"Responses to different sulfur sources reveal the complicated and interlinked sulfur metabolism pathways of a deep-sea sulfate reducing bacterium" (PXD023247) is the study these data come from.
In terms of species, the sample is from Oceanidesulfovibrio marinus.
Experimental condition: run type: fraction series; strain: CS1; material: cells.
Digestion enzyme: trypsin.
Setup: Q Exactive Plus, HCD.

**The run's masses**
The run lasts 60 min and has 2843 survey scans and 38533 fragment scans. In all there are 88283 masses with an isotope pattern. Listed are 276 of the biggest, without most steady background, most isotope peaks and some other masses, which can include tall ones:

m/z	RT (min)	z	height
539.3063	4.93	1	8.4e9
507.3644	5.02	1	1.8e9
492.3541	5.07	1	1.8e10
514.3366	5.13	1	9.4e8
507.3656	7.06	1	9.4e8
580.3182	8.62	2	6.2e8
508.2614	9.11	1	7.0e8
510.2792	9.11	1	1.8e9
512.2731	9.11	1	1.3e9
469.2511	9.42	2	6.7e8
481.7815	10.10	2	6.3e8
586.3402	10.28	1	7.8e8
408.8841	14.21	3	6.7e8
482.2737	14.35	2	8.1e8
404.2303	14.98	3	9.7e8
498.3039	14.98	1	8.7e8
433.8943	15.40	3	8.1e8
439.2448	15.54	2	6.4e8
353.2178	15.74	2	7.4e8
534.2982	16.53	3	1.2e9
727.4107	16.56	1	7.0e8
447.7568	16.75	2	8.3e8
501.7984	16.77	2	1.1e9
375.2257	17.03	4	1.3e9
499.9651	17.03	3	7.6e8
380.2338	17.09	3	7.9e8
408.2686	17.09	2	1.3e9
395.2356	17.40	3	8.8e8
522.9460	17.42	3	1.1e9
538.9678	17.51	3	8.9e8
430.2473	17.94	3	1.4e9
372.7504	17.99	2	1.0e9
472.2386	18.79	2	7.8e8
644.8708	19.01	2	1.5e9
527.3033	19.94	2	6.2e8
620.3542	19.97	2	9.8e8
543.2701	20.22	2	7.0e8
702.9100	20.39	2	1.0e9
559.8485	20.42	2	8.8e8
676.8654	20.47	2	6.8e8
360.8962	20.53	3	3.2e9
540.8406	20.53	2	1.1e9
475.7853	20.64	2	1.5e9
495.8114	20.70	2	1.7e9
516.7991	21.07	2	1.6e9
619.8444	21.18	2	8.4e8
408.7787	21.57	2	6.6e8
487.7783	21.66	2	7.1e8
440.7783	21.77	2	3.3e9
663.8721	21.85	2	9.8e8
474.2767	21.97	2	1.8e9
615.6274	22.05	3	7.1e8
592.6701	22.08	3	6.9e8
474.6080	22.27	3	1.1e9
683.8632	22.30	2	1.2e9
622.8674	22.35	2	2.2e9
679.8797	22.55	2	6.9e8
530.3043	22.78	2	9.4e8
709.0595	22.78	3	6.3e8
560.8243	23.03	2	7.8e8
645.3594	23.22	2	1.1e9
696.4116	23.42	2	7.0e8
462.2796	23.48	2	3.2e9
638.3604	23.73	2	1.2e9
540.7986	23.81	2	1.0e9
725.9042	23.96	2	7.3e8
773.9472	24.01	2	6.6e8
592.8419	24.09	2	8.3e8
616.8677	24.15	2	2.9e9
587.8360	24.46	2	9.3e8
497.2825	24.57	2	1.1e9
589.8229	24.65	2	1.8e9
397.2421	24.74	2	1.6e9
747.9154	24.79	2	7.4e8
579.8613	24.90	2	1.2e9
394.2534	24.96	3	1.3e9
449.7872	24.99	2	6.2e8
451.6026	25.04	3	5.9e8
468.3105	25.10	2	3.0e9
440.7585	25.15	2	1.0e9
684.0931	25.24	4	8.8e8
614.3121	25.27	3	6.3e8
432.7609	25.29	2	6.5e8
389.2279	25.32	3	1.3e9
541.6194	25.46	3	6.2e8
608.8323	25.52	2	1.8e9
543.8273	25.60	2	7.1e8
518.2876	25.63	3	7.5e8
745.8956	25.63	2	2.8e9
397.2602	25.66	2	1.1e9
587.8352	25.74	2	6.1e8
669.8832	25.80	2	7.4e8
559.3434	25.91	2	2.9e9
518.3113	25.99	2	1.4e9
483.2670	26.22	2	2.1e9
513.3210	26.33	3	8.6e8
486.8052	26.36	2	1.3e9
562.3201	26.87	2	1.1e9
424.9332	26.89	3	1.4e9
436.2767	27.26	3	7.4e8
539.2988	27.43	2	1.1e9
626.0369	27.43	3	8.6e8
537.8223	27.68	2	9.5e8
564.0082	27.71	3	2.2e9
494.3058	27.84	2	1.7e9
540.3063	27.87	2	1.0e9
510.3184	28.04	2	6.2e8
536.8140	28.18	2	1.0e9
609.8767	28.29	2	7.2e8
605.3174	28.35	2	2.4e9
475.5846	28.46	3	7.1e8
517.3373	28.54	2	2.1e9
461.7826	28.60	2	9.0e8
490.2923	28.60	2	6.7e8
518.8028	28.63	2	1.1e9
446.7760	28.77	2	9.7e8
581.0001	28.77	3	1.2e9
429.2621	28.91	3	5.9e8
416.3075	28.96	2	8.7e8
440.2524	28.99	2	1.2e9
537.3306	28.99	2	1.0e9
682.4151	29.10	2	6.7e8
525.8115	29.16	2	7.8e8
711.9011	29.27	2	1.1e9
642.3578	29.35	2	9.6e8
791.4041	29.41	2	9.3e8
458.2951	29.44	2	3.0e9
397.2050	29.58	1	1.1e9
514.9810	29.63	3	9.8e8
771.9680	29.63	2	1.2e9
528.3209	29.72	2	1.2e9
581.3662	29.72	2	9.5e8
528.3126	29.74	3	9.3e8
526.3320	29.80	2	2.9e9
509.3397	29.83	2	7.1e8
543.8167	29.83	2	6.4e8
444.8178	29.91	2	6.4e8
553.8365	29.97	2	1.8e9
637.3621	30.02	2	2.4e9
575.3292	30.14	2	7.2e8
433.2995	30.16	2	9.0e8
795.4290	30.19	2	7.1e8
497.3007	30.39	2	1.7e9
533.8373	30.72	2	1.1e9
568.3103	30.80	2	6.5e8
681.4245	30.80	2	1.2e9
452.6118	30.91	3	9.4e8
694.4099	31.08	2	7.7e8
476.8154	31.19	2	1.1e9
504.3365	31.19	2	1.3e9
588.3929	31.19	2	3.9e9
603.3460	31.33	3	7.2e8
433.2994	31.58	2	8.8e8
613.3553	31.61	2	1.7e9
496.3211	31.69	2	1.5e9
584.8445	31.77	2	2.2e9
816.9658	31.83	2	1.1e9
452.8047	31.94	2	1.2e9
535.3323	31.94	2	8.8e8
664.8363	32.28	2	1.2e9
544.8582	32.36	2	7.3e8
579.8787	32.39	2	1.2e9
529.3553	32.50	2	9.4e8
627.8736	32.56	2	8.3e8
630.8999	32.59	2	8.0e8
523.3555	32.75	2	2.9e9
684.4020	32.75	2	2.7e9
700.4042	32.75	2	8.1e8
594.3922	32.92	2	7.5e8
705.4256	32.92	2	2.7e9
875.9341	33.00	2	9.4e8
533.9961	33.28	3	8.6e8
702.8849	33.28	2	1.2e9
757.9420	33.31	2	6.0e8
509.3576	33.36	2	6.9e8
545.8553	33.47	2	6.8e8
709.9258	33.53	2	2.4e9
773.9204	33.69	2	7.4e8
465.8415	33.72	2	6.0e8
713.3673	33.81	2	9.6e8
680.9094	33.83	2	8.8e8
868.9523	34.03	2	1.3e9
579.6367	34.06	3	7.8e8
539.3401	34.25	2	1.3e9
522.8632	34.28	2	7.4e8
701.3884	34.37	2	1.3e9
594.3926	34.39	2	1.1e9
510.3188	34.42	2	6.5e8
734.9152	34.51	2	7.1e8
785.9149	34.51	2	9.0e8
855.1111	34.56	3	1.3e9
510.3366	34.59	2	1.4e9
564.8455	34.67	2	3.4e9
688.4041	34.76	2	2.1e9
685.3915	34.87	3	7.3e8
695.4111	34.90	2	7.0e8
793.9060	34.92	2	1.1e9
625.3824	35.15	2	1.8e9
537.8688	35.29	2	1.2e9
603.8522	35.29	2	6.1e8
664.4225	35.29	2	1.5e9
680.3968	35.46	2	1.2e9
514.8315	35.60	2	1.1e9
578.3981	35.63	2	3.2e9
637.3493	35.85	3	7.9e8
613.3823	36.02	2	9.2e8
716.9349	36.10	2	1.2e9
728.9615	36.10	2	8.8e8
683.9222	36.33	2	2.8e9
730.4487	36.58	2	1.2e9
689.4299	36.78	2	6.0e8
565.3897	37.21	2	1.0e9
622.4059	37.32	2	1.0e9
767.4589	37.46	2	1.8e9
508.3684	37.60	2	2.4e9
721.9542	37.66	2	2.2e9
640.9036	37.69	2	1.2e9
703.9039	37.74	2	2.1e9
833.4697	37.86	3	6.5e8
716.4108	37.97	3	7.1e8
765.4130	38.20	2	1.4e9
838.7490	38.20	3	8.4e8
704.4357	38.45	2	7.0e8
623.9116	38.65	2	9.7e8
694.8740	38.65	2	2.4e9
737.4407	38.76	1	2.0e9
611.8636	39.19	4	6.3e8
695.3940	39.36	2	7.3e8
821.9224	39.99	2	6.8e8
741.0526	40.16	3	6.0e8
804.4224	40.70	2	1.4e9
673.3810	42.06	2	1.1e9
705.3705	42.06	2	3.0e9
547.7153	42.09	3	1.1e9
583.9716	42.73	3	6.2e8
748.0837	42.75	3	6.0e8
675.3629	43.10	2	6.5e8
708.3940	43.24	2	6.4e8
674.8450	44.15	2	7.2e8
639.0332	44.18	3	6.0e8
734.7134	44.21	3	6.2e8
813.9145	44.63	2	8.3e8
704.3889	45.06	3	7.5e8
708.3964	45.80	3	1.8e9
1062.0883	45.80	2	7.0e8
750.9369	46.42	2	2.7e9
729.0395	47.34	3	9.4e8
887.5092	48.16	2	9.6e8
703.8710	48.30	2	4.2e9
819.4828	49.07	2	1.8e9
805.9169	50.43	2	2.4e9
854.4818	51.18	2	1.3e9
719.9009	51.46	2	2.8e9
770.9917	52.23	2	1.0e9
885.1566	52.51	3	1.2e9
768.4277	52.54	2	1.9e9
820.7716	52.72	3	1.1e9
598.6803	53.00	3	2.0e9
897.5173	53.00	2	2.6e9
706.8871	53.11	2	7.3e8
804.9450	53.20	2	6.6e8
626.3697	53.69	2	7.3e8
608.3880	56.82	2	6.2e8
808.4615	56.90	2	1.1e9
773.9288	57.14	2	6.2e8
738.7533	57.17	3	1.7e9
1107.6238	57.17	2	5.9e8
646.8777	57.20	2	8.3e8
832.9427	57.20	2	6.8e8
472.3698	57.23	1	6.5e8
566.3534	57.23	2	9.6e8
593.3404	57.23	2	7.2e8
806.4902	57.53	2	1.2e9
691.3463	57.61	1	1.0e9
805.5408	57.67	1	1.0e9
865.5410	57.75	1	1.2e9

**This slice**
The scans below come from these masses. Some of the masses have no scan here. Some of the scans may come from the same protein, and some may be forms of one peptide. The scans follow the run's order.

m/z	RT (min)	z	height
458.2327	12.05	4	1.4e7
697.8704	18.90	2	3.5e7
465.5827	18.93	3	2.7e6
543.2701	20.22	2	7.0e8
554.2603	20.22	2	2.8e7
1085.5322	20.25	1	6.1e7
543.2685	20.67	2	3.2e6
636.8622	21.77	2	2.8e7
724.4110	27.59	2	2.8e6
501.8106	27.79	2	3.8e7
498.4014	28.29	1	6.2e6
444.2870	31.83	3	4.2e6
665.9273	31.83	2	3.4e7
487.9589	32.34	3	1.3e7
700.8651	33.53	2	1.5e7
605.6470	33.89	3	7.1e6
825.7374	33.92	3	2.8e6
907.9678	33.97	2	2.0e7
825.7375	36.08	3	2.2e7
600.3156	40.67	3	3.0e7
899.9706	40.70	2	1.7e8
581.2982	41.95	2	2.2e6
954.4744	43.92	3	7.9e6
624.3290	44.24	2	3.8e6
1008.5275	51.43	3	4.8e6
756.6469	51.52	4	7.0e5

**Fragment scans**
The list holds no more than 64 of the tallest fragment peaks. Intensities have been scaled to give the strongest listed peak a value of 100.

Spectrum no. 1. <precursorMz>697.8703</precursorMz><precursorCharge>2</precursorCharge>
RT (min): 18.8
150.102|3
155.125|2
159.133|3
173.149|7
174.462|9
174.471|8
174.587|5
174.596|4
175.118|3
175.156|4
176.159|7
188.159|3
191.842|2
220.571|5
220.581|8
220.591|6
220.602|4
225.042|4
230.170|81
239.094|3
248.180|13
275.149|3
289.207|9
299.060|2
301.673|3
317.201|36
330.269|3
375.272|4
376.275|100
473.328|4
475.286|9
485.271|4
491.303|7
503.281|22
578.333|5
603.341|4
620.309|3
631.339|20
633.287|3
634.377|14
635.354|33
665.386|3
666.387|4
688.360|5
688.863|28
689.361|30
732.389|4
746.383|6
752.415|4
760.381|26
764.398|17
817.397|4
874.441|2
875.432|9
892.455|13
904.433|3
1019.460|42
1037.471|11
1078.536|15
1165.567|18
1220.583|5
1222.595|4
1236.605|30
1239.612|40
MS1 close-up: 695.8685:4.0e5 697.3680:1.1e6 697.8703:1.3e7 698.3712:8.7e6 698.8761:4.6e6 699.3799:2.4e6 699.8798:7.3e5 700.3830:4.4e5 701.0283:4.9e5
Putative peptide: (+229.16)-SWQEGSDK(+229.16)
Posterior probability: 0.99
Lower-ranked matches: none in contention
Protein: DUF814 domain-containing protein (E8L03_06360, A0ABX6ND91)
Fragment matches: 230.170: whole tag | 289.207: a1+ | 317.201: b1+ | 376.275: y1+ | 475.286: a2+ | 485.271: b2-H2O+ | 491.303: y2+ | 503.281: b2+ | 578.333: y3+ | 603.341: a3+ | 631.339: b3+ | 635.354: y4+ | 688.863: precursor-H2O++ | 689.361: precursor-NH3++ | 732.389: a4+ | 746.383: y5-H2O+ | 760.381: b4+ | 764.398: y5+ | 817.397: b5+ | 874.441: y6-H2O+ | 875.432: y6-NH3+ | 892.455: y6+ | 904.433: b6+ | 1019.460: b7+ | 1078.536: y7+

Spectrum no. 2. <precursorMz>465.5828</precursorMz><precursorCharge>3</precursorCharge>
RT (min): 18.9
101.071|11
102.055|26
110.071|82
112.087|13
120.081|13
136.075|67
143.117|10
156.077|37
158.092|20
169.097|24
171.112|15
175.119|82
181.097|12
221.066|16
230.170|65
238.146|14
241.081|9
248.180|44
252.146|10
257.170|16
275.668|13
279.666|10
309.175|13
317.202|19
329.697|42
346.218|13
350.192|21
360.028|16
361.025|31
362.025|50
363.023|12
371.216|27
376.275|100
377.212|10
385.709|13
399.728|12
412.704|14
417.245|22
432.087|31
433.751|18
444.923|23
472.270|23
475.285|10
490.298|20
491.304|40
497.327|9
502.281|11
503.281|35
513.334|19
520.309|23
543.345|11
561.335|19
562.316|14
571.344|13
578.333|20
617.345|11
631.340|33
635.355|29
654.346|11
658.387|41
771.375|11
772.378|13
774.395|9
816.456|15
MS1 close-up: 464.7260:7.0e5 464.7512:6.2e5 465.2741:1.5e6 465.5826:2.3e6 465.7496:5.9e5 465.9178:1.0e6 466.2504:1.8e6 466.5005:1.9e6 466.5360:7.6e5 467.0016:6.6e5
Same neutral mass as scan 1, at another charge and at about the same time. The peaks in common include scan 1's b1+, b2+, b3+, y1+, y2+, y3+ and y4+.
Putative peptide: (+229.16)-SWQEGSDK(+229.16)
Posterior probability: 0.99
Lower-ranked matches: none in contention
Protein: DUF814 domain-containing protein (E8L03_06360, A0ABX6ND91)
Fragment matches: 101.071: immonium Q | 102.055: immonium E | 230.170: whole tag | 309.175: y4-H2O++ | 317.202: b1+ | 376.275: y1+ | 475.285: a2+ | 491.304: y2+ | 503.281: b2+ | 578.333: y3+ | 617.345: y4-H2O+ | 631.340: b3+ | 635.355: y4+

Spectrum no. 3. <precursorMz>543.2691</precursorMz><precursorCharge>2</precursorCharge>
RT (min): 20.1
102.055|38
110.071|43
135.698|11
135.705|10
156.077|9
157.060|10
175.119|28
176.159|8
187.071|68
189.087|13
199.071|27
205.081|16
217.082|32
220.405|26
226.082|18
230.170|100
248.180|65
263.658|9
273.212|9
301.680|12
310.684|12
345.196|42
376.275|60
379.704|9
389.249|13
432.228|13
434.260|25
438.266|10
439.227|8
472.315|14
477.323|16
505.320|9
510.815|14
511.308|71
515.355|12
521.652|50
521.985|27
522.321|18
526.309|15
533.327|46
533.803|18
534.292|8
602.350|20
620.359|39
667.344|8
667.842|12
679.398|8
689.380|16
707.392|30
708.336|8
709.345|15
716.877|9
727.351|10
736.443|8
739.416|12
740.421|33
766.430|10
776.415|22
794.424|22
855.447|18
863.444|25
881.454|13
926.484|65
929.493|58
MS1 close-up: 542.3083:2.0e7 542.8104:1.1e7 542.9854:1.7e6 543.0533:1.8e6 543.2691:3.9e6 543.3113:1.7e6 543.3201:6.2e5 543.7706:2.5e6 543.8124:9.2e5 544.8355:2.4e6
Putative peptide: (+229.16)-GFVSSSSEG
Posterior probability: 0.99
Lower-ranked matches: none in contention
Protein: Bacterioferritin (DQK91_16975, A0A6P1ZEG7)
Fragment matches: 102.055: immonium E | 187.071: y2-H2O+ | 205.081: y2+ | 230.170: whole tag | 434.260: b2+ | 533.327: b3+ | 602.350: b4-H2O+ | 620.359: b4+ | 679.398: a5+ | 689.380: b5-H2O+ | 707.392: b5+ | 766.430: a6+ | 776.415: b6-H2O+ | 794.424: b6+ | 863.444: b7-H2O+ | 881.454: b7+

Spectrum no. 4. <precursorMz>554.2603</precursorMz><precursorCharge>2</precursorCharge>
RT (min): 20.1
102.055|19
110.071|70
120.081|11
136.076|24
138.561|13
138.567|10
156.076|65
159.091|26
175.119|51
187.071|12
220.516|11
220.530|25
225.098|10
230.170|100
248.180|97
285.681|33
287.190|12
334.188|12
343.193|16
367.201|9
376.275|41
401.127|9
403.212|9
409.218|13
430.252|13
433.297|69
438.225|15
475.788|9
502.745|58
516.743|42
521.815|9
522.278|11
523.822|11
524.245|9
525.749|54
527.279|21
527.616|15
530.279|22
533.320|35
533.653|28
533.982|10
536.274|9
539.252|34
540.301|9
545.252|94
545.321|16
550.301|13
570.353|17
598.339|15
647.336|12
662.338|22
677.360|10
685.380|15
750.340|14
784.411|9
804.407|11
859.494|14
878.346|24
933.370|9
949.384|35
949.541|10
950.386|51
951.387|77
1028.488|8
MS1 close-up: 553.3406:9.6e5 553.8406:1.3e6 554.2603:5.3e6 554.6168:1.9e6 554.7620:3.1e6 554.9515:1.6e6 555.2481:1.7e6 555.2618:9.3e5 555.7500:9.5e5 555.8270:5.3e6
Putative peptide: not identified

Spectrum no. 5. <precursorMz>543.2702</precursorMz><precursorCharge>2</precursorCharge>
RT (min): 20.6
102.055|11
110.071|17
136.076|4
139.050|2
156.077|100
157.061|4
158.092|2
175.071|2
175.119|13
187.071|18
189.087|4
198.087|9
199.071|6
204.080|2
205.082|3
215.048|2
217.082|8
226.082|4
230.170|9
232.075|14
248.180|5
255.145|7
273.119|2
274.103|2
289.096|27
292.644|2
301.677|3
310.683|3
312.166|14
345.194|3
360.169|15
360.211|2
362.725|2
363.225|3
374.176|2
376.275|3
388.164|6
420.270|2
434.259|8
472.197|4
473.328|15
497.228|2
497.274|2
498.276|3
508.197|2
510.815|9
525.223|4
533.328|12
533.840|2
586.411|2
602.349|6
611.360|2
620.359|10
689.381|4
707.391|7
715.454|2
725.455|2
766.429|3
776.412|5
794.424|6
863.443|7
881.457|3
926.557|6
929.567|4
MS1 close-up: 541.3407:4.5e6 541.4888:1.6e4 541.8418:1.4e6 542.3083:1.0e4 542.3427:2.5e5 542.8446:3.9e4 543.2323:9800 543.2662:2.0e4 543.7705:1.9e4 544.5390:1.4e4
Same precursor as scan 3. Shared peaks include scan 3's b2+, b3+, b4+, b5+, b6+, b7+ and y2+.
Putative peptide: (+229.16)-GFVSSSSEG
Posterior probability: 0.99
Lower-ranked matches: none in contention
Protein: Bacterioferritin (DQK91_16975, A0A6P1ZEG7)
Fragment matches: 102.055: immonium E | 187.071: y2-H2O+ | 205.082: y2+ | 230.170: whole tag | 274.103: y3-H2O+ | 434.259: b2+ | 533.328: b3+ | 602.349: b4-H2O+ | 620.359: b4+ | 689.381: b5-H2O+ | 707.391: b5+ | 766.429: a6+ | 776.412: b6-H2O+ | 794.424: b6+ | 863.443: b7-H2O+ | 881.457: b7+

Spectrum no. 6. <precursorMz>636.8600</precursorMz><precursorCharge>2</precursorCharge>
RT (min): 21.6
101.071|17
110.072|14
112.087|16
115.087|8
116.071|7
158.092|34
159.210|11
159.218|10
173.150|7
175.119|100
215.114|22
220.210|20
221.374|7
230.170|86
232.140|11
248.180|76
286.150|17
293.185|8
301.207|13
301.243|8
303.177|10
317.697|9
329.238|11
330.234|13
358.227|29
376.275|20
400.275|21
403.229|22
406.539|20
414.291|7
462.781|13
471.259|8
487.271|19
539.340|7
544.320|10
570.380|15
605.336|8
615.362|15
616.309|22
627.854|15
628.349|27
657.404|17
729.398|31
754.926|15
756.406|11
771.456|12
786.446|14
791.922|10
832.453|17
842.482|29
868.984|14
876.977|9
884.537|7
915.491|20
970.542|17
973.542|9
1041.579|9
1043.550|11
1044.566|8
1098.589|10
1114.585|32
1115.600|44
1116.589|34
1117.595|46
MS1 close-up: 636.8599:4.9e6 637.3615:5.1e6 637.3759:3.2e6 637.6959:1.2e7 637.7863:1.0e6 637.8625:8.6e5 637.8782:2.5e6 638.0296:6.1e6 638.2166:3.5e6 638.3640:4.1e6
Putative peptide: (+229.16)-QEELLQAGR
Posterior probability: 0.99
Lower-ranked matches: none in contention
Protein: DUF814 domain-containing protein (E8L03_06360, A0ABX6ND91)
Fragment matches: 101.071: immonium Q | 112.087: immonium R-NH3 | 158.092: y1-NH3+ | 175.119: y1+ | 215.114: y2-NH3+ | 230.170: whole tag | 232.140: y2+ | 286.150: y3-NH3+ | 303.177: y3+ | 330.234: a1+ | 358.227: b1+ | 487.271: b2+ | 544.320: y5+ | 616.309: b3+ | 627.854: precursor-H2O++ | 628.349: precursor-NH3++ | 657.404: y6+ | 729.398: b4+ | 786.446: y7+ | 842.482: b5+ | 915.491: y8+ | 970.542: b6+ | 1041.579: b7+ | 1098.589: b8+

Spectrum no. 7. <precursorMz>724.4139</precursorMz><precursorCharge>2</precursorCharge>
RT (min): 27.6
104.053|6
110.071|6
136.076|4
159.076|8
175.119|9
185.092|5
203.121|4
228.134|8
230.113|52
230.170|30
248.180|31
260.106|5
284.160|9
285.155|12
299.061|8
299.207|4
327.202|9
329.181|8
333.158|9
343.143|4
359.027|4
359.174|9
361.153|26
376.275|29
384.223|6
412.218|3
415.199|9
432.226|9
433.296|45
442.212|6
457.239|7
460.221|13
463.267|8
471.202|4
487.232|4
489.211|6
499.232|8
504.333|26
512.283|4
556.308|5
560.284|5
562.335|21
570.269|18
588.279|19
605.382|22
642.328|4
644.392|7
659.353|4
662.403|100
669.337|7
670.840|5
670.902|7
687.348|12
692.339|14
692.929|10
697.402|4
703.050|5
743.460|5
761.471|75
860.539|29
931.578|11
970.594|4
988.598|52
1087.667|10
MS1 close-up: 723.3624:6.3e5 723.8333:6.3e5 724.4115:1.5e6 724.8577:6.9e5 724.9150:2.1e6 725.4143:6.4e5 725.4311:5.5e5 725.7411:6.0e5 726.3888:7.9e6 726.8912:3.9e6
Putative peptide: TGAMVGAVVGTAGK(+229.16)
Posterior probability: 0.99
Lower-ranked matches: none in contention
Protein: UPF0173 metal-dependent hydrolase E8L03_19450 (E8L03_19450, A0ABX6NJV4)
Fragment matches: 104.053: immonium M | 159.076: b2+ | 228.134: int(VGA) | 230.113: b3+ | 230.170: whole tag | 260.106: int(GAM) | 327.202: int(VGAV) | 329.181: int(VGTA) | 333.158: a4+ | 343.143: b4-H2O+ | 359.174: int(GAMV) | 361.153: b4+ | 376.275: y1+ | 432.226: a5+ | 433.296: y2+ | 442.212: b5-H2O+ | 460.221: b5+ | 499.232: b6-H2O+ | 504.333: y3+ | 560.284: a7+ | 570.269: b7-H2O+ | 588.279: b7+ | 605.382: y4+ | 644.392: y5-H2O+ | 659.353: a8+ | 662.403: y5+ | 669.337: b8-H2O+ | 687.348: b8+ | 743.460: y6-H2O+ | 761.471: y6+ | 860.539: y7+ | 931.578: y8+ | 970.594: y9-H2O+ | 988.598: y9+ | 1087.667: y10+

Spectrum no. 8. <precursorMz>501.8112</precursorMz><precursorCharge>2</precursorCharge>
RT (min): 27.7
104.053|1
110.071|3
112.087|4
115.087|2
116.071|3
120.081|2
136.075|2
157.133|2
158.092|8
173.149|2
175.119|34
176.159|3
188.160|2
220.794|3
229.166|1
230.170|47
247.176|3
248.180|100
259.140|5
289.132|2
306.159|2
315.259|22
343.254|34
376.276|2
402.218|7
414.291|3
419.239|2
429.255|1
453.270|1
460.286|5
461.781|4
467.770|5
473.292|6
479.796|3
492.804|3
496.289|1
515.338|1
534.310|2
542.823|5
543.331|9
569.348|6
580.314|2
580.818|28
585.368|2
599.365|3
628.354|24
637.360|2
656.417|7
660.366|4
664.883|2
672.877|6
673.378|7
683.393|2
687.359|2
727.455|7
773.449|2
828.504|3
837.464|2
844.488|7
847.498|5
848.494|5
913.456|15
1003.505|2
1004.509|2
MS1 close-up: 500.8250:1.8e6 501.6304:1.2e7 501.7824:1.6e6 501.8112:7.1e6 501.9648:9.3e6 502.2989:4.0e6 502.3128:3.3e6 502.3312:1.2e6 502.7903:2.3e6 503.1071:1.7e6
Putative peptide: (+229.16)-LAELATR
Posterior probability: 0.98
Lower-ranked matches: none in contention
Protein: Glycosyltransferase (E8L03_13075, A0ABX6NGQ2)
Fragment matches: 112.087: immonium R-NH3 | 158.092: y1-NH3+ | 175.119: y1+ | 230.170: whole tag | 259.140: y2-NH3+ | 315.259: a1+ | 343.254: b1+ | 414.291: b2+ | 460.286: y4+ | 492.804: precursor-H2O++ | 515.338: a3+ | 543.331: b3+ | 656.417: b4+ | 660.366: y6+ | 727.455: b5+ | 828.504: b6+

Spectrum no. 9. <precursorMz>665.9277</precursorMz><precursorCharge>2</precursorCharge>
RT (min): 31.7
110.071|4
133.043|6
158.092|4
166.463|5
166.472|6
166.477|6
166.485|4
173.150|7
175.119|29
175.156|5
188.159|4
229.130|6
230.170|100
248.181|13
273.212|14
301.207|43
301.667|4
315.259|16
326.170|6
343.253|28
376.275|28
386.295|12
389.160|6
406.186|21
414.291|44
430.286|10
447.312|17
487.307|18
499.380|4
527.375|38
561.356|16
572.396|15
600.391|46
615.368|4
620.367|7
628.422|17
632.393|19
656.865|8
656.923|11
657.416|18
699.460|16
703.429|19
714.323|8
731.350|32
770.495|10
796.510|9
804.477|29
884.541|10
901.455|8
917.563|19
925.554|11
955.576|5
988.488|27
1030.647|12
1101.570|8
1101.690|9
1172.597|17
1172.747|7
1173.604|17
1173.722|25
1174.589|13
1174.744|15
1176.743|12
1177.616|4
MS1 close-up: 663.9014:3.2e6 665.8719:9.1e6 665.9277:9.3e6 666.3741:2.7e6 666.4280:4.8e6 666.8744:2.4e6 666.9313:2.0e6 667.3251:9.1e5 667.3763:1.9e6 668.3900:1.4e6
Putative peptide: (+229.16)-ALLTAANAK(+229.16)
Posterior probability: 0.99
Lower-ranked matches: none in contention
Protein: SGNH hydrolase-type esterase domain-containing protein (E8L03_08390, A0ABX6NFY7)
Fragment matches: 230.170: whole tag | 273.212: a1+ | 301.207: b1+ | 376.275: y1+ | 386.295: a2+ | 414.291: b2+ | 430.286: y2-NH3+ | 447.312: y2+ | 499.380: a3+ | 527.375: b3+ | 561.356: y3+ | 615.368: y4-NH3+ | 628.422: b4+ | 632.393: y4+ | 656.923: precursor-H2O++ | 657.416: precursor-NH3++ | 699.460: b5+ | 703.429: y5+ | 770.495: b6+ | 804.477: y6+ | 884.541: b7+ | 917.563: y7+ | 955.576: b8+ | 1030.647: y8+
Likely also present: (+229.16)-LSGIPVEC(+57.02)AR, 2+, precursor 665.87. Ions: 175.119: y1+ | 406.186: y3+ | 487.307: b3+ | 600.391: b4+ | 731.350: y6+ | 796.510: b6+ | 901.455: y8+ | 925.554: b7+ | 988.488: y9+

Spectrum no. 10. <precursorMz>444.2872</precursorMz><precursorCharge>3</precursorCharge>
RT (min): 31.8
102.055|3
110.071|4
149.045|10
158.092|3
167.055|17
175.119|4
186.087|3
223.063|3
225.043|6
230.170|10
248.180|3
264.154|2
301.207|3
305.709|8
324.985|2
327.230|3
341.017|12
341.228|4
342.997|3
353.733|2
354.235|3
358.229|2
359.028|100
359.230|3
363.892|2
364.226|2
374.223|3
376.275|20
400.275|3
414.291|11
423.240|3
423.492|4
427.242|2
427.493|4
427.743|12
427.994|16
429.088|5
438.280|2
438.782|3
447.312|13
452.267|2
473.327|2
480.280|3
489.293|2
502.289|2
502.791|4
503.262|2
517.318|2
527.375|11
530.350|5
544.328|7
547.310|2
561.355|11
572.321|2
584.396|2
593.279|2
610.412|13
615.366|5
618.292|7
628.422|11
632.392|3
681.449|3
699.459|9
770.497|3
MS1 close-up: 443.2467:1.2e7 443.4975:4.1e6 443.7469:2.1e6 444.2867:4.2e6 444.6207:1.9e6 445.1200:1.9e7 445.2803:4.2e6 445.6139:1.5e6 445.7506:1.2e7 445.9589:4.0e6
Same neutral mass as scan 9, in a different charge state and at about the same time. The peaks in common include that scan's b3+, b4+, b5+, b6+, y1+, y2+, y3+ and y4+.
Putative peptide: (+229.16)-ALLTAANAK(+229.16)
Posterior probability: 0.99
Lower-ranked matches: none in contention
Protein: SGNH hydrolase-type esterase domain-containing protein (E8L03_08390, A0ABX6NFY7)
Fragment matches: 230.170: whole tag | 301.207: b1+ | 376.275: y1+ | 414.291: b2+ | 438.280: precursor-H2O+++ | 447.312: y2+ | 527.375: b3+ | 544.328: y3-NH3+ | 561.355: y3+ | 610.412: b4-H2O+ | 615.366: y4-NH3+ | 628.422: b4+ | 632.392: y4+ | 681.449: b5-H2O+ | 699.459: b5+ | 770.497: b6+

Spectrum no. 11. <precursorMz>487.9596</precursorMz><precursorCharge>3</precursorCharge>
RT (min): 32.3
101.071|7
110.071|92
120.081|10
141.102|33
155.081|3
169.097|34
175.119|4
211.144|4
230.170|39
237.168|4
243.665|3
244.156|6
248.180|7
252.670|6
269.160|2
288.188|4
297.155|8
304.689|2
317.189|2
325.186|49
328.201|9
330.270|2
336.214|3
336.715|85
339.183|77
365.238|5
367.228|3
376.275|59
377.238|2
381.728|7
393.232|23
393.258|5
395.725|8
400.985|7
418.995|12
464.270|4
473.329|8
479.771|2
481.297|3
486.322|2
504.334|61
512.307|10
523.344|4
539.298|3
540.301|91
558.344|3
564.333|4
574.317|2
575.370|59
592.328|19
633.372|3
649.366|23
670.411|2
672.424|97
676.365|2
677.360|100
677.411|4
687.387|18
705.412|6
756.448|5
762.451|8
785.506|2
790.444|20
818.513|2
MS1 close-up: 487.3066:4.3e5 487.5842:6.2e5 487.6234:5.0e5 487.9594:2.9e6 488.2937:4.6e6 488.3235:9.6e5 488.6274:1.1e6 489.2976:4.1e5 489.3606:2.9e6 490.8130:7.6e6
Putative peptide: (+229.16)-YFHLPAQK(+229.16)
Posterior probability: 0.99
Lower-ranked matches: none in contention
Protein: Glycosyltransferase (E8L03_13075, A0ABX6NGQ2)
Fragment matches: 101.071: immonium Q | 110.071: immonium H | 120.081: immonium F | 141.102: int(PA-CO) | 169.097: int(PA) | 211.144: int(LP) | 230.170: whole tag | 244.156: y2-NH3++ | 252.670: y2++ | 288.188: y3++ | 297.155: int(PAQ) | 328.201: y4-NH3++ | 336.715: y4++ | 339.183: b3++ | 365.238: a1+ | 376.275: y1+ | 393.232: b1+ | 393.258: y5++ | 395.725: b4++ | 479.771: b6++ | 486.322: y2-H2O+ | 504.334: y2+ | 512.307: a2+ | 540.301: b2+ | 558.344: y3-NH3+ | 575.370: y3+ | 649.366: a3+ | 672.424: y4+ | 677.360: b3+ | 762.451: a4+ | 785.506: y5+ | 790.444: b4+

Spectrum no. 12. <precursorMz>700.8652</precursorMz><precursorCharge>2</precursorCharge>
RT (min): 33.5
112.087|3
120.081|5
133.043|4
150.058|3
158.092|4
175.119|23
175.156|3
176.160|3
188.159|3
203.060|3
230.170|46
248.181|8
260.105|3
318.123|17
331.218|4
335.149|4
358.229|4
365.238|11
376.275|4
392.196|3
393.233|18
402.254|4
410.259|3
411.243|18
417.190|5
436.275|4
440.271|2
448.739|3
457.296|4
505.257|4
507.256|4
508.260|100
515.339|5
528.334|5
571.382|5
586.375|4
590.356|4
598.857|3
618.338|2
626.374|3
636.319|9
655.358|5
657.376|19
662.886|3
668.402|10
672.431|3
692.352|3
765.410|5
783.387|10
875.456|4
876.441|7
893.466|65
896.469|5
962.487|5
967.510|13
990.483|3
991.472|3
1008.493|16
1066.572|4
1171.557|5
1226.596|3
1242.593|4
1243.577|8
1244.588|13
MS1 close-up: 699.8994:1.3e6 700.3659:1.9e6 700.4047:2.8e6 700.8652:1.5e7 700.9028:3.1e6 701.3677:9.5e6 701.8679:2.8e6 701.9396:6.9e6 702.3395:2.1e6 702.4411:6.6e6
Putative peptide: (+229.16)-YN(+0.98)QFLAVC(+57.02)R
Posterior probability: 0.99
Lower-ranked matches: none in contention
Protein: Bacterioferritin (DQK91_16975, A0A6P1ZEG7)
Fragment matches: 112.087: immonium R-NH3 | 120.081: immonium F | 133.043: immonium C(cam) | 158.092: y1-NH3+ | 175.119: y1+ | 230.170: whole tag | 260.105: int(VC(+57.02)) | 318.123: y2-NH3+ | 335.149: y2+ | 365.238: a1+ | 393.233: b1+ | 417.190: y3-NH3+ | 505.257: y4+ | 508.260: b2+ | 618.338: y5+ | 636.319: b3+ | 692.352: precursor-NH3++ | 765.410: y6+ | 783.387: b4+ | 876.441: y7-NH3+ | 893.466: y7+ | 896.469: b5+ | 967.510: b6+ | 991.472: y8-NH3+ | 1008.493: y8+ | 1066.572: b7+ | 1226.596: b8+

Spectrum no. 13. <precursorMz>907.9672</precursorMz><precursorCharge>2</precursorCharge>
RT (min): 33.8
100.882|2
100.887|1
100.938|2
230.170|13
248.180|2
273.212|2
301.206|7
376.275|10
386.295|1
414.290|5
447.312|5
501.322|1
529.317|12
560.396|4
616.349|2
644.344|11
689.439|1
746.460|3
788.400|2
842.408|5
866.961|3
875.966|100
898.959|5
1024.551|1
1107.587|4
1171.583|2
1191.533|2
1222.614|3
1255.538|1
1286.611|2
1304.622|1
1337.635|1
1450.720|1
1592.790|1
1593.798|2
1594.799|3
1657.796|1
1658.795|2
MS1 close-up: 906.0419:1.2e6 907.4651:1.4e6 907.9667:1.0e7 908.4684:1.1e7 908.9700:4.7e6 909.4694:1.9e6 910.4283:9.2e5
Putative peptide: (+229.16)-ALDDM(+15.99)DYGELAK(+229.16)
Posterior probability: 0.99
Lower-ranked matches: none in contention
Protein: Bacterioferritin (DQK91_16975, A0A6P1ZEG7)
Fragment matches: 230.170: whole tag | 273.212: a1+ | 301.206: b1+ | 376.275: y1+ | 386.295: a2+ | 414.290: b2+ | 447.312: y2+ | 501.322: a3+ | 529.317: b3+ | 560.396: y3+ | 616.349: a4+ | 644.344: b4+ | 689.439: y4+ | 746.460: y5+ | 842.408: b6-CH4SO+ | 875.966: precursor-CH4SO++ | 898.959: precursor-H2O++ | 1024.551: y7+ | 1107.587: y8-CH4SO+ | 1171.583: y8+ | 1191.533: b9-CH4SO+ | 1222.614: y9-CH4SO+ | 1255.538: b9+ | 1286.611: y9+ | 1304.622: b10-CH4SO+ | 1337.635: y10-CH4SO+ | 1450.720: y11-CH4SO+

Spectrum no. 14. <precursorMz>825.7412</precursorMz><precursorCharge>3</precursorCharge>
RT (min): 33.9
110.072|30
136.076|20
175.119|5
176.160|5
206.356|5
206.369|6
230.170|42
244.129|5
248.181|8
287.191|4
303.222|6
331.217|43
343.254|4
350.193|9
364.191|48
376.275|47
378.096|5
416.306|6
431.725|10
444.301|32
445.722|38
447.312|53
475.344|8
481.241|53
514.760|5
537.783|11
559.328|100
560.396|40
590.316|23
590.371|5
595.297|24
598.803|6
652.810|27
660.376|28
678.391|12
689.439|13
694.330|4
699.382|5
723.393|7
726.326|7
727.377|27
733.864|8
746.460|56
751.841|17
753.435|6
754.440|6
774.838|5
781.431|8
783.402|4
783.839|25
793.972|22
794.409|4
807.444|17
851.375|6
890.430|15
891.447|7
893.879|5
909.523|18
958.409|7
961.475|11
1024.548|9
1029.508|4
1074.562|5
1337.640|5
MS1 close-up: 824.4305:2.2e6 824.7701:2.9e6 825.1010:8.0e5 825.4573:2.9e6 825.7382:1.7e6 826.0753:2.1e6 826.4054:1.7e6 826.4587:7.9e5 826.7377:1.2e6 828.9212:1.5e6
Relative to scan 13, the neutral mass is about 660.28 Da heavier. Recurring here: that scan's y1+, y2+, y3+, y4+, y5+ and y7+. Moved by the same mass: that scan's b1+ to 961.475 (b6+ here), b2+ to 1074.562 (b7+ here).
Putative peptide: (+229.16)-MTQHYALDDM(+15.99)DYGELAK(+229.16)
Posterior probability: 0.98
Lower-ranked matches: none in contention
Protein: Bacterioferritin (DQK91_16975, A0A6P1ZEG7)
Fragment matches: 110.072: immonium H | 136.076: immonium Y | 230.170: whole tag | 364.191: b4++ | 376.275: y1+ | 378.096: int(DDM(+15.99)) | 445.722: b5++ | 447.312: y2+ | 481.241: b6++ | 537.783: b7++ | 560.396: y3+ | 590.316: b3+ | 595.297: b8++ | 652.810: b9++ | 689.439: y4+ | 699.382: a4+ | 726.326: b10++ | 727.377: b4+ | 746.460: y5+ | 774.838: b11-H2O++ | 783.839: b11++ | 890.430: b5+ | 893.879: b13++ | 909.523: y6+ | 958.409: b14++ | 961.475: b6+ | 1024.548: y7+ | 1074.562: b7+ | 1337.640: y10-CH4SO+

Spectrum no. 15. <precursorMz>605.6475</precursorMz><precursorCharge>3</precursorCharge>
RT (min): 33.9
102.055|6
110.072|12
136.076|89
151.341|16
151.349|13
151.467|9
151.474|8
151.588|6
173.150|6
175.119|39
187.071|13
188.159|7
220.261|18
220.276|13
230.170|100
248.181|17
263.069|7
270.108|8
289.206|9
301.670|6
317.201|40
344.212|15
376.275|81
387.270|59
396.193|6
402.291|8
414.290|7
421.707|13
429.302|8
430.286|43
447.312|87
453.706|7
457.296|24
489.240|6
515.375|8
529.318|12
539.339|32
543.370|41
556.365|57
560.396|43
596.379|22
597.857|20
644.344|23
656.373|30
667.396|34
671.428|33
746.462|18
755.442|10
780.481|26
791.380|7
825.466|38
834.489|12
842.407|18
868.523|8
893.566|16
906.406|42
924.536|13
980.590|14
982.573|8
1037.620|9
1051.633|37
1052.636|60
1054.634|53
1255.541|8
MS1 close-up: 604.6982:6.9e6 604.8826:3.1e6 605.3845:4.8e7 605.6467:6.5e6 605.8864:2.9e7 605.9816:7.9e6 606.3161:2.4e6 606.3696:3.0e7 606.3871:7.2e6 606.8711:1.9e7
Same neutral mass as scan 13, in a different charge state and at about the same time. The peaks in common include scan 13's b2+, b3+, b4+, b9+, y1+, y2+, y3+ and y5+.
Putative peptide: (+229.16)-ALDDM(+15.99)DYGELAK(+229.16)
Posterior probability: 0.99
Lower-ranked matches: none in contention
Protein: Bacterioferritin (DQK91_16975, A0A6P1ZEG7)
Fragment matches: 102.055: immonium E | 136.076: immonium Y | 230.170: whole tag | 376.275: y1+ | 414.290: b2+ | 429.302: y2-H2O+ | 430.286: y2-NH3+ | 447.312: y2+ | 529.318: b3+ | 543.370: y3-NH3+ | 560.396: y3+ | 644.344: b4+ | 671.428: y4-H2O+ | 746.462: y5+ | 791.380: b5+ | 842.407: b6-CH4SO+ | 906.406: b6+ | 1255.541: b9+

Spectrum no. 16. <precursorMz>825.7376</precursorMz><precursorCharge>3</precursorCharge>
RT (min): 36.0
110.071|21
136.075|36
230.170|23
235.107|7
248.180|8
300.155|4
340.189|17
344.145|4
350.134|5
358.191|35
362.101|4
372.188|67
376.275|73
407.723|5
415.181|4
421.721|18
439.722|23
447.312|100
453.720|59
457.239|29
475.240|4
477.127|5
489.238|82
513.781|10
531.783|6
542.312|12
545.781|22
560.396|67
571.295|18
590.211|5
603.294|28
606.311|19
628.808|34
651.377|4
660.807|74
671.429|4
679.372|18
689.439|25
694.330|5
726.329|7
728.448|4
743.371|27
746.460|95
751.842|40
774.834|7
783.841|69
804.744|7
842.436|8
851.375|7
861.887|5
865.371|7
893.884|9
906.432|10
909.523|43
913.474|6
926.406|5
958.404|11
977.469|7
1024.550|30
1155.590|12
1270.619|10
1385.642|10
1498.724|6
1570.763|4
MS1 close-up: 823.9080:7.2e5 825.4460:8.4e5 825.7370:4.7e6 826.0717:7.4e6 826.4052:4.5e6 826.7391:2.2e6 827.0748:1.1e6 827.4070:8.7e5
The same precursor as scan 14, but 2 min later. A modification may sit on another residue here, which would move the fragments between the two sites. Recurring here: that scan's b14++, y1+, y2+, y3+, y4+, y5+, y6+ and y7+.
Putative peptide: (+229.16)-M(+15.99)TQHYALDDMDYGELAK(+229.16)
Posterior probability: 0.99
Lower-ranked matches: none in contention
Protein: Bacterioferritin (DQK91_16975, A0A6P1ZEG7)
Fragment matches: 110.071: immonium H | 136.075: immonium Y | 230.170: whole tag | 235.107: int(YA) | 300.155: int(ALD) | 344.145: int(LDD) | 350.134: int(YGE) | 362.101: int(DDM) | 372.188: b4++ | 376.275: y1+ | 415.181: int(ALDD) | 447.312: y2+ | 453.720: b5++ | 477.127: int(DDMD) | 489.238: b6++ | 542.312: b3-CH4SO+ | 545.781: b7++ | 560.396: y3+ | 603.294: b8++ | 606.311: b3+ | 660.807: b9++ | 671.429: y4-H2O+ | 679.372: b4-CH4SO+ | 689.439: y4+ | 726.329: b10++ | 728.448: y5-H2O+ | 743.371: b4+ | 746.460: y5+ | 774.834: b11-H2O++ | 783.841: b11++ | 842.436: b5-CH4SO+ | 865.371: b12++ | 893.884: b13++ | 906.432: b5+ | 909.523: y6+ | 913.474: b6-CH4SO+ | 958.404: b14++ | 977.469: b6+ | 1024.550: y7+ | 1155.590: y8+ | 1270.619: y9+ | 1385.642: y10+ | 1498.724: y11+

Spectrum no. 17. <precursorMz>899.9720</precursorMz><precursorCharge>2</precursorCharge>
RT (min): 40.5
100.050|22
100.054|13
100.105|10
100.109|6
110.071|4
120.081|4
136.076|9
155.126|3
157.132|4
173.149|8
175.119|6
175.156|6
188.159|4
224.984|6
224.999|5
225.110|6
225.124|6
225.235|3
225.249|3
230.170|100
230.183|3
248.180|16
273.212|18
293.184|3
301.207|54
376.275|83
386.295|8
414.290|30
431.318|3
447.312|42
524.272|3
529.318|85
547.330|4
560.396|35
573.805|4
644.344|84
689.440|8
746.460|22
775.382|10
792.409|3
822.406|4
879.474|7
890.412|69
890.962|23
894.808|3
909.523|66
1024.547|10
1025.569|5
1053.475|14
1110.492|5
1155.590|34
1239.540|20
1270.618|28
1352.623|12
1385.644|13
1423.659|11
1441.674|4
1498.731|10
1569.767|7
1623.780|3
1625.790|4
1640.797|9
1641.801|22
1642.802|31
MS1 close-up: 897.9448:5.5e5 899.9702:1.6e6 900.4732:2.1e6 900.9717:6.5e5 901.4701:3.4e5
Against scan 13, this peptide measures about 15.99 Da lighter. Shared peaks include that scan's b3+, b4+, y1+, y2+, y3+, y4+, y5+ and y7+. Moved by the same mass: scan 13's b9+ to 1239.540, y8+ to 1155.590, y9+ to 1270.618.
Putative peptide: (+229.16)-ALDDMDYGELAK(+229.16)
Posterior probability: 0.99
Lower-ranked matches: none in contention
Protein: Bacterioferritin (DQK91_16975, A0A6P1ZEG7)
Fragment matches: 136.076: immonium Y | 230.170: whole tag | 273.212: a1+ | 301.207: b1+ | 376.275: y1+ | 386.295: a2+ | 414.290: b2+ | 447.312: y2+ | 529.318: b3+ | 560.396: y3+ | 644.344: b4+ | 689.440: y4+ | 746.460: y5+ | 775.382: b5+ | 890.412: b6+ | 890.962: precursor-H2O++ | 909.523: y6+ | 1024.547: y7+ | 1053.475: b7+ | 1110.492: b8+ | 1155.590: y8+ | 1239.540: b9+ | 1270.618: y9+ | 1352.623: b10+ | 1385.644: y10+ | 1423.659: b11+ | 1498.731: y11+

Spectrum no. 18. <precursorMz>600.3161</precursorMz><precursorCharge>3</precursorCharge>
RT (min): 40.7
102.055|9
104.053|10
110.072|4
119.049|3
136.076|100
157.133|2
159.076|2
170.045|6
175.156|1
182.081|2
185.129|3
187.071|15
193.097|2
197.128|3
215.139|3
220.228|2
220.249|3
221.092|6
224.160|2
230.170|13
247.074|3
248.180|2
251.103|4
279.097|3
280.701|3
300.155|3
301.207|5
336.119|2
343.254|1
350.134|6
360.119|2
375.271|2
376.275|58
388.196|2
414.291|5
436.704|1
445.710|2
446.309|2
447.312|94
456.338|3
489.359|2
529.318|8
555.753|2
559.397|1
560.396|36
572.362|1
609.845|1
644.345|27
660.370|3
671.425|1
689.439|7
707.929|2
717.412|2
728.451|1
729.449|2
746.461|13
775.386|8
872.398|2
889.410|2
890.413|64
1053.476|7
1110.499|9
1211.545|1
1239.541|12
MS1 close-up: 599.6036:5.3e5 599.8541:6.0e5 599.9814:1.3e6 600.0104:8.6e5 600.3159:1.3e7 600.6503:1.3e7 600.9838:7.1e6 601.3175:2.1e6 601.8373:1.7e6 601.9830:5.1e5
Same neutral mass as scan 17, in a different charge state and at about the same time. Recurring here: scan 17's b7+, b8+, b9+, y1+, y2+, y3+, y4+ and y5+.
Putative peptide: (+229.16)-ALDDMDYGELAK(+229.16)
Posterior probability: 0.99
Lower-ranked matches: none in contention
Protein: Bacterioferritin (DQK91_16975, A0A6P1ZEG7)
Fragment matches: 102.055: immonium E | 104.053: immonium M | 136.076: immonium Y | 157.133: int(LA-CO) | 159.076: int(GE-CO) | 185.129: int(LA) | 187.071: int(GE) | 193.097: int(YG-CO) | 221.092: int(YG) | 224.160: y2++ | 230.170: whole tag | 247.074: int(DM) | 251.103: int(DY-CO) | 279.097: int(DY) | 280.701: y3++ | 300.155: int(GEL) | 301.207: b1+ | 336.119: int(DYG) | 350.134: int(YGE) | 376.275: y1+ | 414.291: b2+ | 447.312: y2+ | 529.318: b3+ | 560.396: y3+ | 644.345: b4+ | 671.425: y4-H2O+ | 689.439: y4+ | 728.451: y5-H2O+ | 746.461: y5+ | 775.386: b5+ | 872.398: b6-H2O+ | 890.413: b6+ | 1053.476: b7+ | 1110.499: b8+ | 1211.545: a9+ | 1239.541: b9+

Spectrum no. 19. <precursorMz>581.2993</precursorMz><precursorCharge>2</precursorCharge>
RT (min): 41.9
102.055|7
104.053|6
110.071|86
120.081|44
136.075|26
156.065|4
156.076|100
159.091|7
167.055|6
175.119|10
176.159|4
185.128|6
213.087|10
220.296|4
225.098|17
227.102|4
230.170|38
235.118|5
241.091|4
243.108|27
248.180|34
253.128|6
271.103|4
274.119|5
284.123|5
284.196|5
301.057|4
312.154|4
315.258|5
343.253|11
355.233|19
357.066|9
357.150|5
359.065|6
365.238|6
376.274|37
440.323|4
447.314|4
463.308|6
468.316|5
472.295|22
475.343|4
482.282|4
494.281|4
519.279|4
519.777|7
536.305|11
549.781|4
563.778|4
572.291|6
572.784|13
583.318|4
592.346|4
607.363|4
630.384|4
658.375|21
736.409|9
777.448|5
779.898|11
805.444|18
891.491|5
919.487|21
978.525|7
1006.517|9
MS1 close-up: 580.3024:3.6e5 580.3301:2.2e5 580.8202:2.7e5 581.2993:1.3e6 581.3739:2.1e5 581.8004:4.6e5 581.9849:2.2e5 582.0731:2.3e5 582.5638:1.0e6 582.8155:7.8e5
Putative peptide: (+229.16)-LEWFNSH
Posterior probability: 0.98
Lower-ranked matches: none in contention
Protein: N-acetyltransferase (DQK91_17395, A0A6P1ZCP2)
Fragment matches: 102.055: immonium E | 110.071: immonium H | 120.081: immonium F | 156.076: y1+ | 159.091: immonium W | 225.098: y2-H2O+ | 230.170: whole tag | 243.108: y2+ | 315.258: a1+ | 343.253: b1+ | 357.150: y3+ | 472.295: b2+ | 572.291: precursor-H2O++ | 572.784: precursor-NH3++ | 630.384: a3+ | 658.375: b3+ | 777.448: a4+ | 805.444: b4+ | 891.491: a5+ | 919.487: b5+ | 978.525: a6+ | 1006.517: b6+

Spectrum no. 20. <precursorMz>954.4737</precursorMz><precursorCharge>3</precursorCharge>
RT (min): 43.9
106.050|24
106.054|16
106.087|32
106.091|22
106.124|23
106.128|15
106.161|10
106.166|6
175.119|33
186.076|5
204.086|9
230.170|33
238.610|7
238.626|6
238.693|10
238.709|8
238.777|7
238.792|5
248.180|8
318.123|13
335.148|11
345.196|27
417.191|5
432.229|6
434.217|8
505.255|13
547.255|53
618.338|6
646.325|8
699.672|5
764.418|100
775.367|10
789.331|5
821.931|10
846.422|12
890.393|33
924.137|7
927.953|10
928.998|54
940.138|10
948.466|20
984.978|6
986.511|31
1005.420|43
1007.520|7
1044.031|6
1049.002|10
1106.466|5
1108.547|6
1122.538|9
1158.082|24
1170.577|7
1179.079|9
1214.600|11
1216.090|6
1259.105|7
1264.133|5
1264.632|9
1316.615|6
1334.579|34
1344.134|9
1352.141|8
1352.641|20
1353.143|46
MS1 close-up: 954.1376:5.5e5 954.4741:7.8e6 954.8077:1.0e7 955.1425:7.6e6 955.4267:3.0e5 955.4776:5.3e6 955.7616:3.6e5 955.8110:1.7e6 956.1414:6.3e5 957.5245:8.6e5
Compared with scan 12, the neutral mass is about 1460.68 Da heavier. Recurring here: scan 12's y1+, y2+, y4+ and y5+.
Putative peptide: (+229.16)-DSDVEDDTIDK(+229.16)YNQFLAVC(+57.02)R
Posterior probability: 0.99
Lower-ranked matches: none in contention
Protein: Bacterioferritin (DQK91_16975, A0A6P1ZEG7)
Fragment matches: 175.119: y1+ | 230.170: whole tag | 318.123: y2-NH3+ | 335.148: y2+ | 345.196: b1+ | 417.191: y3-NH3+ | 432.229: b2+ | 434.217: y3+ | 505.255: y4+ | 547.255: b3+ | 618.338: y5+ | 646.325: b4+ | 764.418: y10++ | 775.367: b5+ | 821.931: y11++ | 846.422: b11++ | 890.393: b6+ | 927.953: b12++ | 928.998: y13++ | 948.466: precursor-H2O+++ | 984.978: b13++ | 986.511: y14++ | 1005.420: b7+ | 1044.031: y15++ | 1049.002: b14++ | 1106.466: b8+ | 1108.547: y16++ | 1122.538: b15++ | 1158.082: y17++ | 1170.577: y9+ | 1179.079: b16++ | 1214.600: b17++ | 1259.105: y19++ | 1264.133: b18++ | 1264.632: b18++ isotope | 1334.579: b10+

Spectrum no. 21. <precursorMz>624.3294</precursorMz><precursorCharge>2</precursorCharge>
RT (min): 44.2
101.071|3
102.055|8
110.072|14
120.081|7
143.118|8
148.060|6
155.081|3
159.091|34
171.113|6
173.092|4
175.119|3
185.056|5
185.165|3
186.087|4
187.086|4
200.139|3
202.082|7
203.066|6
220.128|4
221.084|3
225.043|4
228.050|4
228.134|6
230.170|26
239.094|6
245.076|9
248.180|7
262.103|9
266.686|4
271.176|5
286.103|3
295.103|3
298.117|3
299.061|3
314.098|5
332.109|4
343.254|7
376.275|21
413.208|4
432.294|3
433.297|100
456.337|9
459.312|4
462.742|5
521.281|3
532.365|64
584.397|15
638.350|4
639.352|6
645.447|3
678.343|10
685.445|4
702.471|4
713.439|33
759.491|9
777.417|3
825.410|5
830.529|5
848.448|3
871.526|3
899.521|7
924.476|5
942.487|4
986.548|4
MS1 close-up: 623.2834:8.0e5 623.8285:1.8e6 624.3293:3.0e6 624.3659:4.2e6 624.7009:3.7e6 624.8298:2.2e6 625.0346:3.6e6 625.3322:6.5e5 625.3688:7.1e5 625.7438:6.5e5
Putative peptide: (+229.16)-LLQEWSNE
Posterior probability: 0.99
Lower-ranked matches: none in contention
Protein: Phosphoheptose isomerase (DQK91_07690, A0A6P1ZKX2)
Fragment matches: 101.071: immonium Q | 102.055: immonium E | 148.060: y1+ | 159.091: immonium W | 230.170: whole tag | 245.076: y2-NH3+ | 262.103: y2+ | 332.109: y3-NH3+ | 343.254: b1+ | 456.337: b2+ | 584.397: b3+ | 685.445: a4+ | 713.439: b4+ | 871.526: a5+ | 899.521: b5+ | 986.548: b6+

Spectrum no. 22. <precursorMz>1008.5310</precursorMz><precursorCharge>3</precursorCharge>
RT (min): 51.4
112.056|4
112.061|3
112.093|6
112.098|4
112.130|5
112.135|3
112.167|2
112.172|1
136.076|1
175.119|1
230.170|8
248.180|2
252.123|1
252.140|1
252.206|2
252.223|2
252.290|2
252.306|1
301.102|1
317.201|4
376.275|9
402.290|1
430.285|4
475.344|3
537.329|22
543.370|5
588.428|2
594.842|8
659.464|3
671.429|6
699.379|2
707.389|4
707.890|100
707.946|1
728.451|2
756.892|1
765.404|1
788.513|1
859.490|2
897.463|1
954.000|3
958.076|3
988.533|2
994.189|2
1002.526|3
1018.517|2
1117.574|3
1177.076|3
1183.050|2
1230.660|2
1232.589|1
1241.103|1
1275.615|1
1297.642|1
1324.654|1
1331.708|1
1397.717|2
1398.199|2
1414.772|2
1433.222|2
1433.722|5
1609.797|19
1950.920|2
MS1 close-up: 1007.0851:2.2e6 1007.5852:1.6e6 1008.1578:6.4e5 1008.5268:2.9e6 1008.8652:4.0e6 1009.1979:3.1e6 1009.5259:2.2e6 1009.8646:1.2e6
Putative peptide: (+229.16)-SLLQGMEELTYDPEDREEALVK(+229.16)
Posterior probability: 0.99
Lower-ranked matches: none in contention
Protein: Glycosyltransferase (E8L03_13075, A0ABX6NGQ2)
Fragment matches: 136.076: immonium Y | 230.170: whole tag | 317.201: b1+ | 376.275: y1+ | 402.290: a2+ | 430.285: b2+ | 475.344: y2+ | 537.329: y7++ | 543.370: b3+ | 588.428: y3+ | 594.842: y8++ | 659.464: y4+ | 671.429: b4+ | 699.379: y10-NH3++ | 707.890: y10++ | 728.451: b5+ | 756.892: y11-NH3++ | 765.404: y11++ | 788.513: y5+ | 859.490: b6+ | 897.463: y13++ | 954.000: y14++ | 988.533: b7+ | 1002.526: precursor-H2O+++ | 1018.517: y15++ | 1117.574: b8+ | 1177.076: y18++ | 1183.050: b18++ | 1230.660: b9+ | 1232.589: y19-NH3++ | 1241.103: y19++ | 1297.642: y20++ | 1324.654: b21++ | 1331.708: b10+ | 1414.772: y10+ | 1609.797: b12+ | 1950.920: b15+

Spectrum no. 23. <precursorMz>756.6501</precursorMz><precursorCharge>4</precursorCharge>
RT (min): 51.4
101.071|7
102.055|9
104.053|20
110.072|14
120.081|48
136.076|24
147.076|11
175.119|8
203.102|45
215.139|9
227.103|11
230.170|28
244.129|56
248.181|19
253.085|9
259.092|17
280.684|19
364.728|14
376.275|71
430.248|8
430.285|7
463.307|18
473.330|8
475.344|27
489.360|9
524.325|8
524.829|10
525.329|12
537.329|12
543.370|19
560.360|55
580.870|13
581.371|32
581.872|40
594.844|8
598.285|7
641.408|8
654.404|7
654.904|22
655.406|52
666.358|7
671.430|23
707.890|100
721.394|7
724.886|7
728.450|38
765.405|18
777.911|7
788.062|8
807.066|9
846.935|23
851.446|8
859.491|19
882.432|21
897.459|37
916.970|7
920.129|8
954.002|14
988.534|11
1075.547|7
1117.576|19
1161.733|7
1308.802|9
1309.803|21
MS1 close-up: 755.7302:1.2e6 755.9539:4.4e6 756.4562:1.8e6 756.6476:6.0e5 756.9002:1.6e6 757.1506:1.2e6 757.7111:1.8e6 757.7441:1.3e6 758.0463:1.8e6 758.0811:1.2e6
The same neutral mass as scan 22, in a different charge state and at about the same time. The peaks in common include that scan's y1+, y2+, y7++, y8++, y10++, y11++, y13++ and y14++.
Putative peptide: (+229.16)-SLLQGMEELTYDPEDREEALVK(+229.16)
Posterior probability: 0.99
Lower-ranked matches: none in contention
Protein: Glycosyltransferase (E8L03_13075, A0ABX6NGQ2)
Fragment matches: 101.071: immonium Q | 102.055: immonium E | 104.053: immonium M | 136.076: immonium Y | 230.170: whole tag | 376.275: y1+ | 430.285: b2+ | 475.344: y2+ | 537.329: y7++ | 543.370: b3+ | 594.844: y8++ | 654.404: b4-NH3+ | 671.430: b4+ | 707.890: y10++ | 728.450: b5+ | 765.405: y11++ | 846.935: y12++ | 859.491: b6+ | 897.459: y13++ | 954.002: y14++ | 988.534: b7+ | 1117.576: b8+

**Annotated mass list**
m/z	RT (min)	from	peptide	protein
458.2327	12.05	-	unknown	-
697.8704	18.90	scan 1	(+229.16)-SWQEGSDK(+229.16)	DUF814 domain-containing protein (A0ABX6ND91)
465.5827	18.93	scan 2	(+229.16)-SWQEGSDK(+229.16)	DUF814 domain-containing protein (A0ABX6ND91)
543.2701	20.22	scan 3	(+229.16)-GFVSSSSEG	Bacterioferritin (A0A6P1ZEG7)
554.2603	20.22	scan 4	unknown	-
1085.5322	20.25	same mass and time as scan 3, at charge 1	(+229.16)-GFVSSSSEG	Bacterioferritin (A0A6P1ZEG7)
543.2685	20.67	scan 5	(+229.16)-GFVSSSSEG	Bacterioferritin (A0A6P1ZEG7)
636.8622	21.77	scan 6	(+229.16)-QEELLQAGR	DUF814 domain-containing protein (A0ABX6ND91)
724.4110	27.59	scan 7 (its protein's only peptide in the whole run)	TGAMVGAVVGTAGK(+229.16)	UPF0173 metal-dependent hydrolase E8L03_19450 (A0ABX6NJV4) (rests on one peptide)
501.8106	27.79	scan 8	(+229.16)-LAELATR	Glycosyltransferase (A0ABX6NGQ2)
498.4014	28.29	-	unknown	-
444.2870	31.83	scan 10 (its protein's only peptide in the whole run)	(+229.16)-ALLTAANAK(+229.16)	SGNH hydrolase-type esterase domain-containing protein (A0ABX6NFY7) (rests on one peptide)
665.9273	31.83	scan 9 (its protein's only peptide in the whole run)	(+229.16)-ALLTAANAK(+229.16)	SGNH hydrolase-type esterase domain-containing protein (A0ABX6NFY7) (rests on one peptide)
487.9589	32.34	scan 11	(+229.16)-YFHLPAQK(+229.16)	Glycosyltransferase (A0ABX6NGQ2)
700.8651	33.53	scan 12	(+229.16)-YN(+0.98)QFLAVC(+57.02)R	Bacterioferritin (A0A6P1ZEG7)
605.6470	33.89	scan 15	(+229.16)-ALDDM(+15.99)DYGELAK(+229.16)	Bacterioferritin (A0A6P1ZEG7)
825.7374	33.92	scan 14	(+229.16)-MTQHYALDDM(+15.99)DYGELAK(+229.16)	Bacterioferritin (A0A6P1ZEG7)
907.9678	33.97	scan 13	(+229.16)-ALDDM(+15.99)DYGELAK(+229.16)	Bacterioferritin (A0A6P1ZEG7)
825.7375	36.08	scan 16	(+229.16)-M(+15.99)TQHYALDDMDYGELAK(+229.16)	Bacterioferritin (A0A6P1ZEG7)
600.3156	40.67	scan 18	(+229.16)-ALDDMDYGELAK(+229.16)	Bacterioferritin (A0A6P1ZEG7)
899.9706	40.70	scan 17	(+229.16)-ALDDMDYGELAK(+229.16)	Bacterioferritin (A0A6P1ZEG7)
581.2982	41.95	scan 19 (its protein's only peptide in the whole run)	(+229.16)-LEWFNSH	N-acetyltransferase (A0A6P1ZCP2) (rests on one peptide)
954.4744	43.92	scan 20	(+229.16)-DSDVEDDTIDK(+229.16)YNQFLAVC(+57.02)R	Bacterioferritin (A0A6P1ZEG7)
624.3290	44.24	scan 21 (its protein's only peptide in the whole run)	(+229.16)-LLQEWSNE	Phosphoheptose isomerase (A0A6P1ZKX2) (rests on one peptide)
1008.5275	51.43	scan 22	(+229.16)-SLLQGMEELTYDPEDREEALVK(+229.16)	Glycosyltransferase (A0ABX6NGQ2)
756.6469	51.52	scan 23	(+229.16)-SLLQGMEELTYDPEDREEALVK(+229.16)	Glycosyltransferase (A0ABX6NGQ2)

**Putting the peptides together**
- Scans 1, 2 and 6: 2 peptides of DUF814 domain-containing protein (E8L03_06360, A0ABX6ND91). These scans cover residues 381-389 and 486-493 of its 539 residues.
- Scans 3, 5, 12, 13, 14, 15, 16, 17, 18 and 20: 5 peptides of Bacterioferritin (DQK91_16975, A0A6P1ZEG7). These scans cover residues 29-45, 93-112 and 168-176 of its 176 residues.
- Scans 8, 11, 22 and 23: 3 peptides of Glycosyltransferase (E8L03_13075, A0ABX6NGQ2). These scans cover residues 367-373, 388-395 and 541-562 of its 950 residues.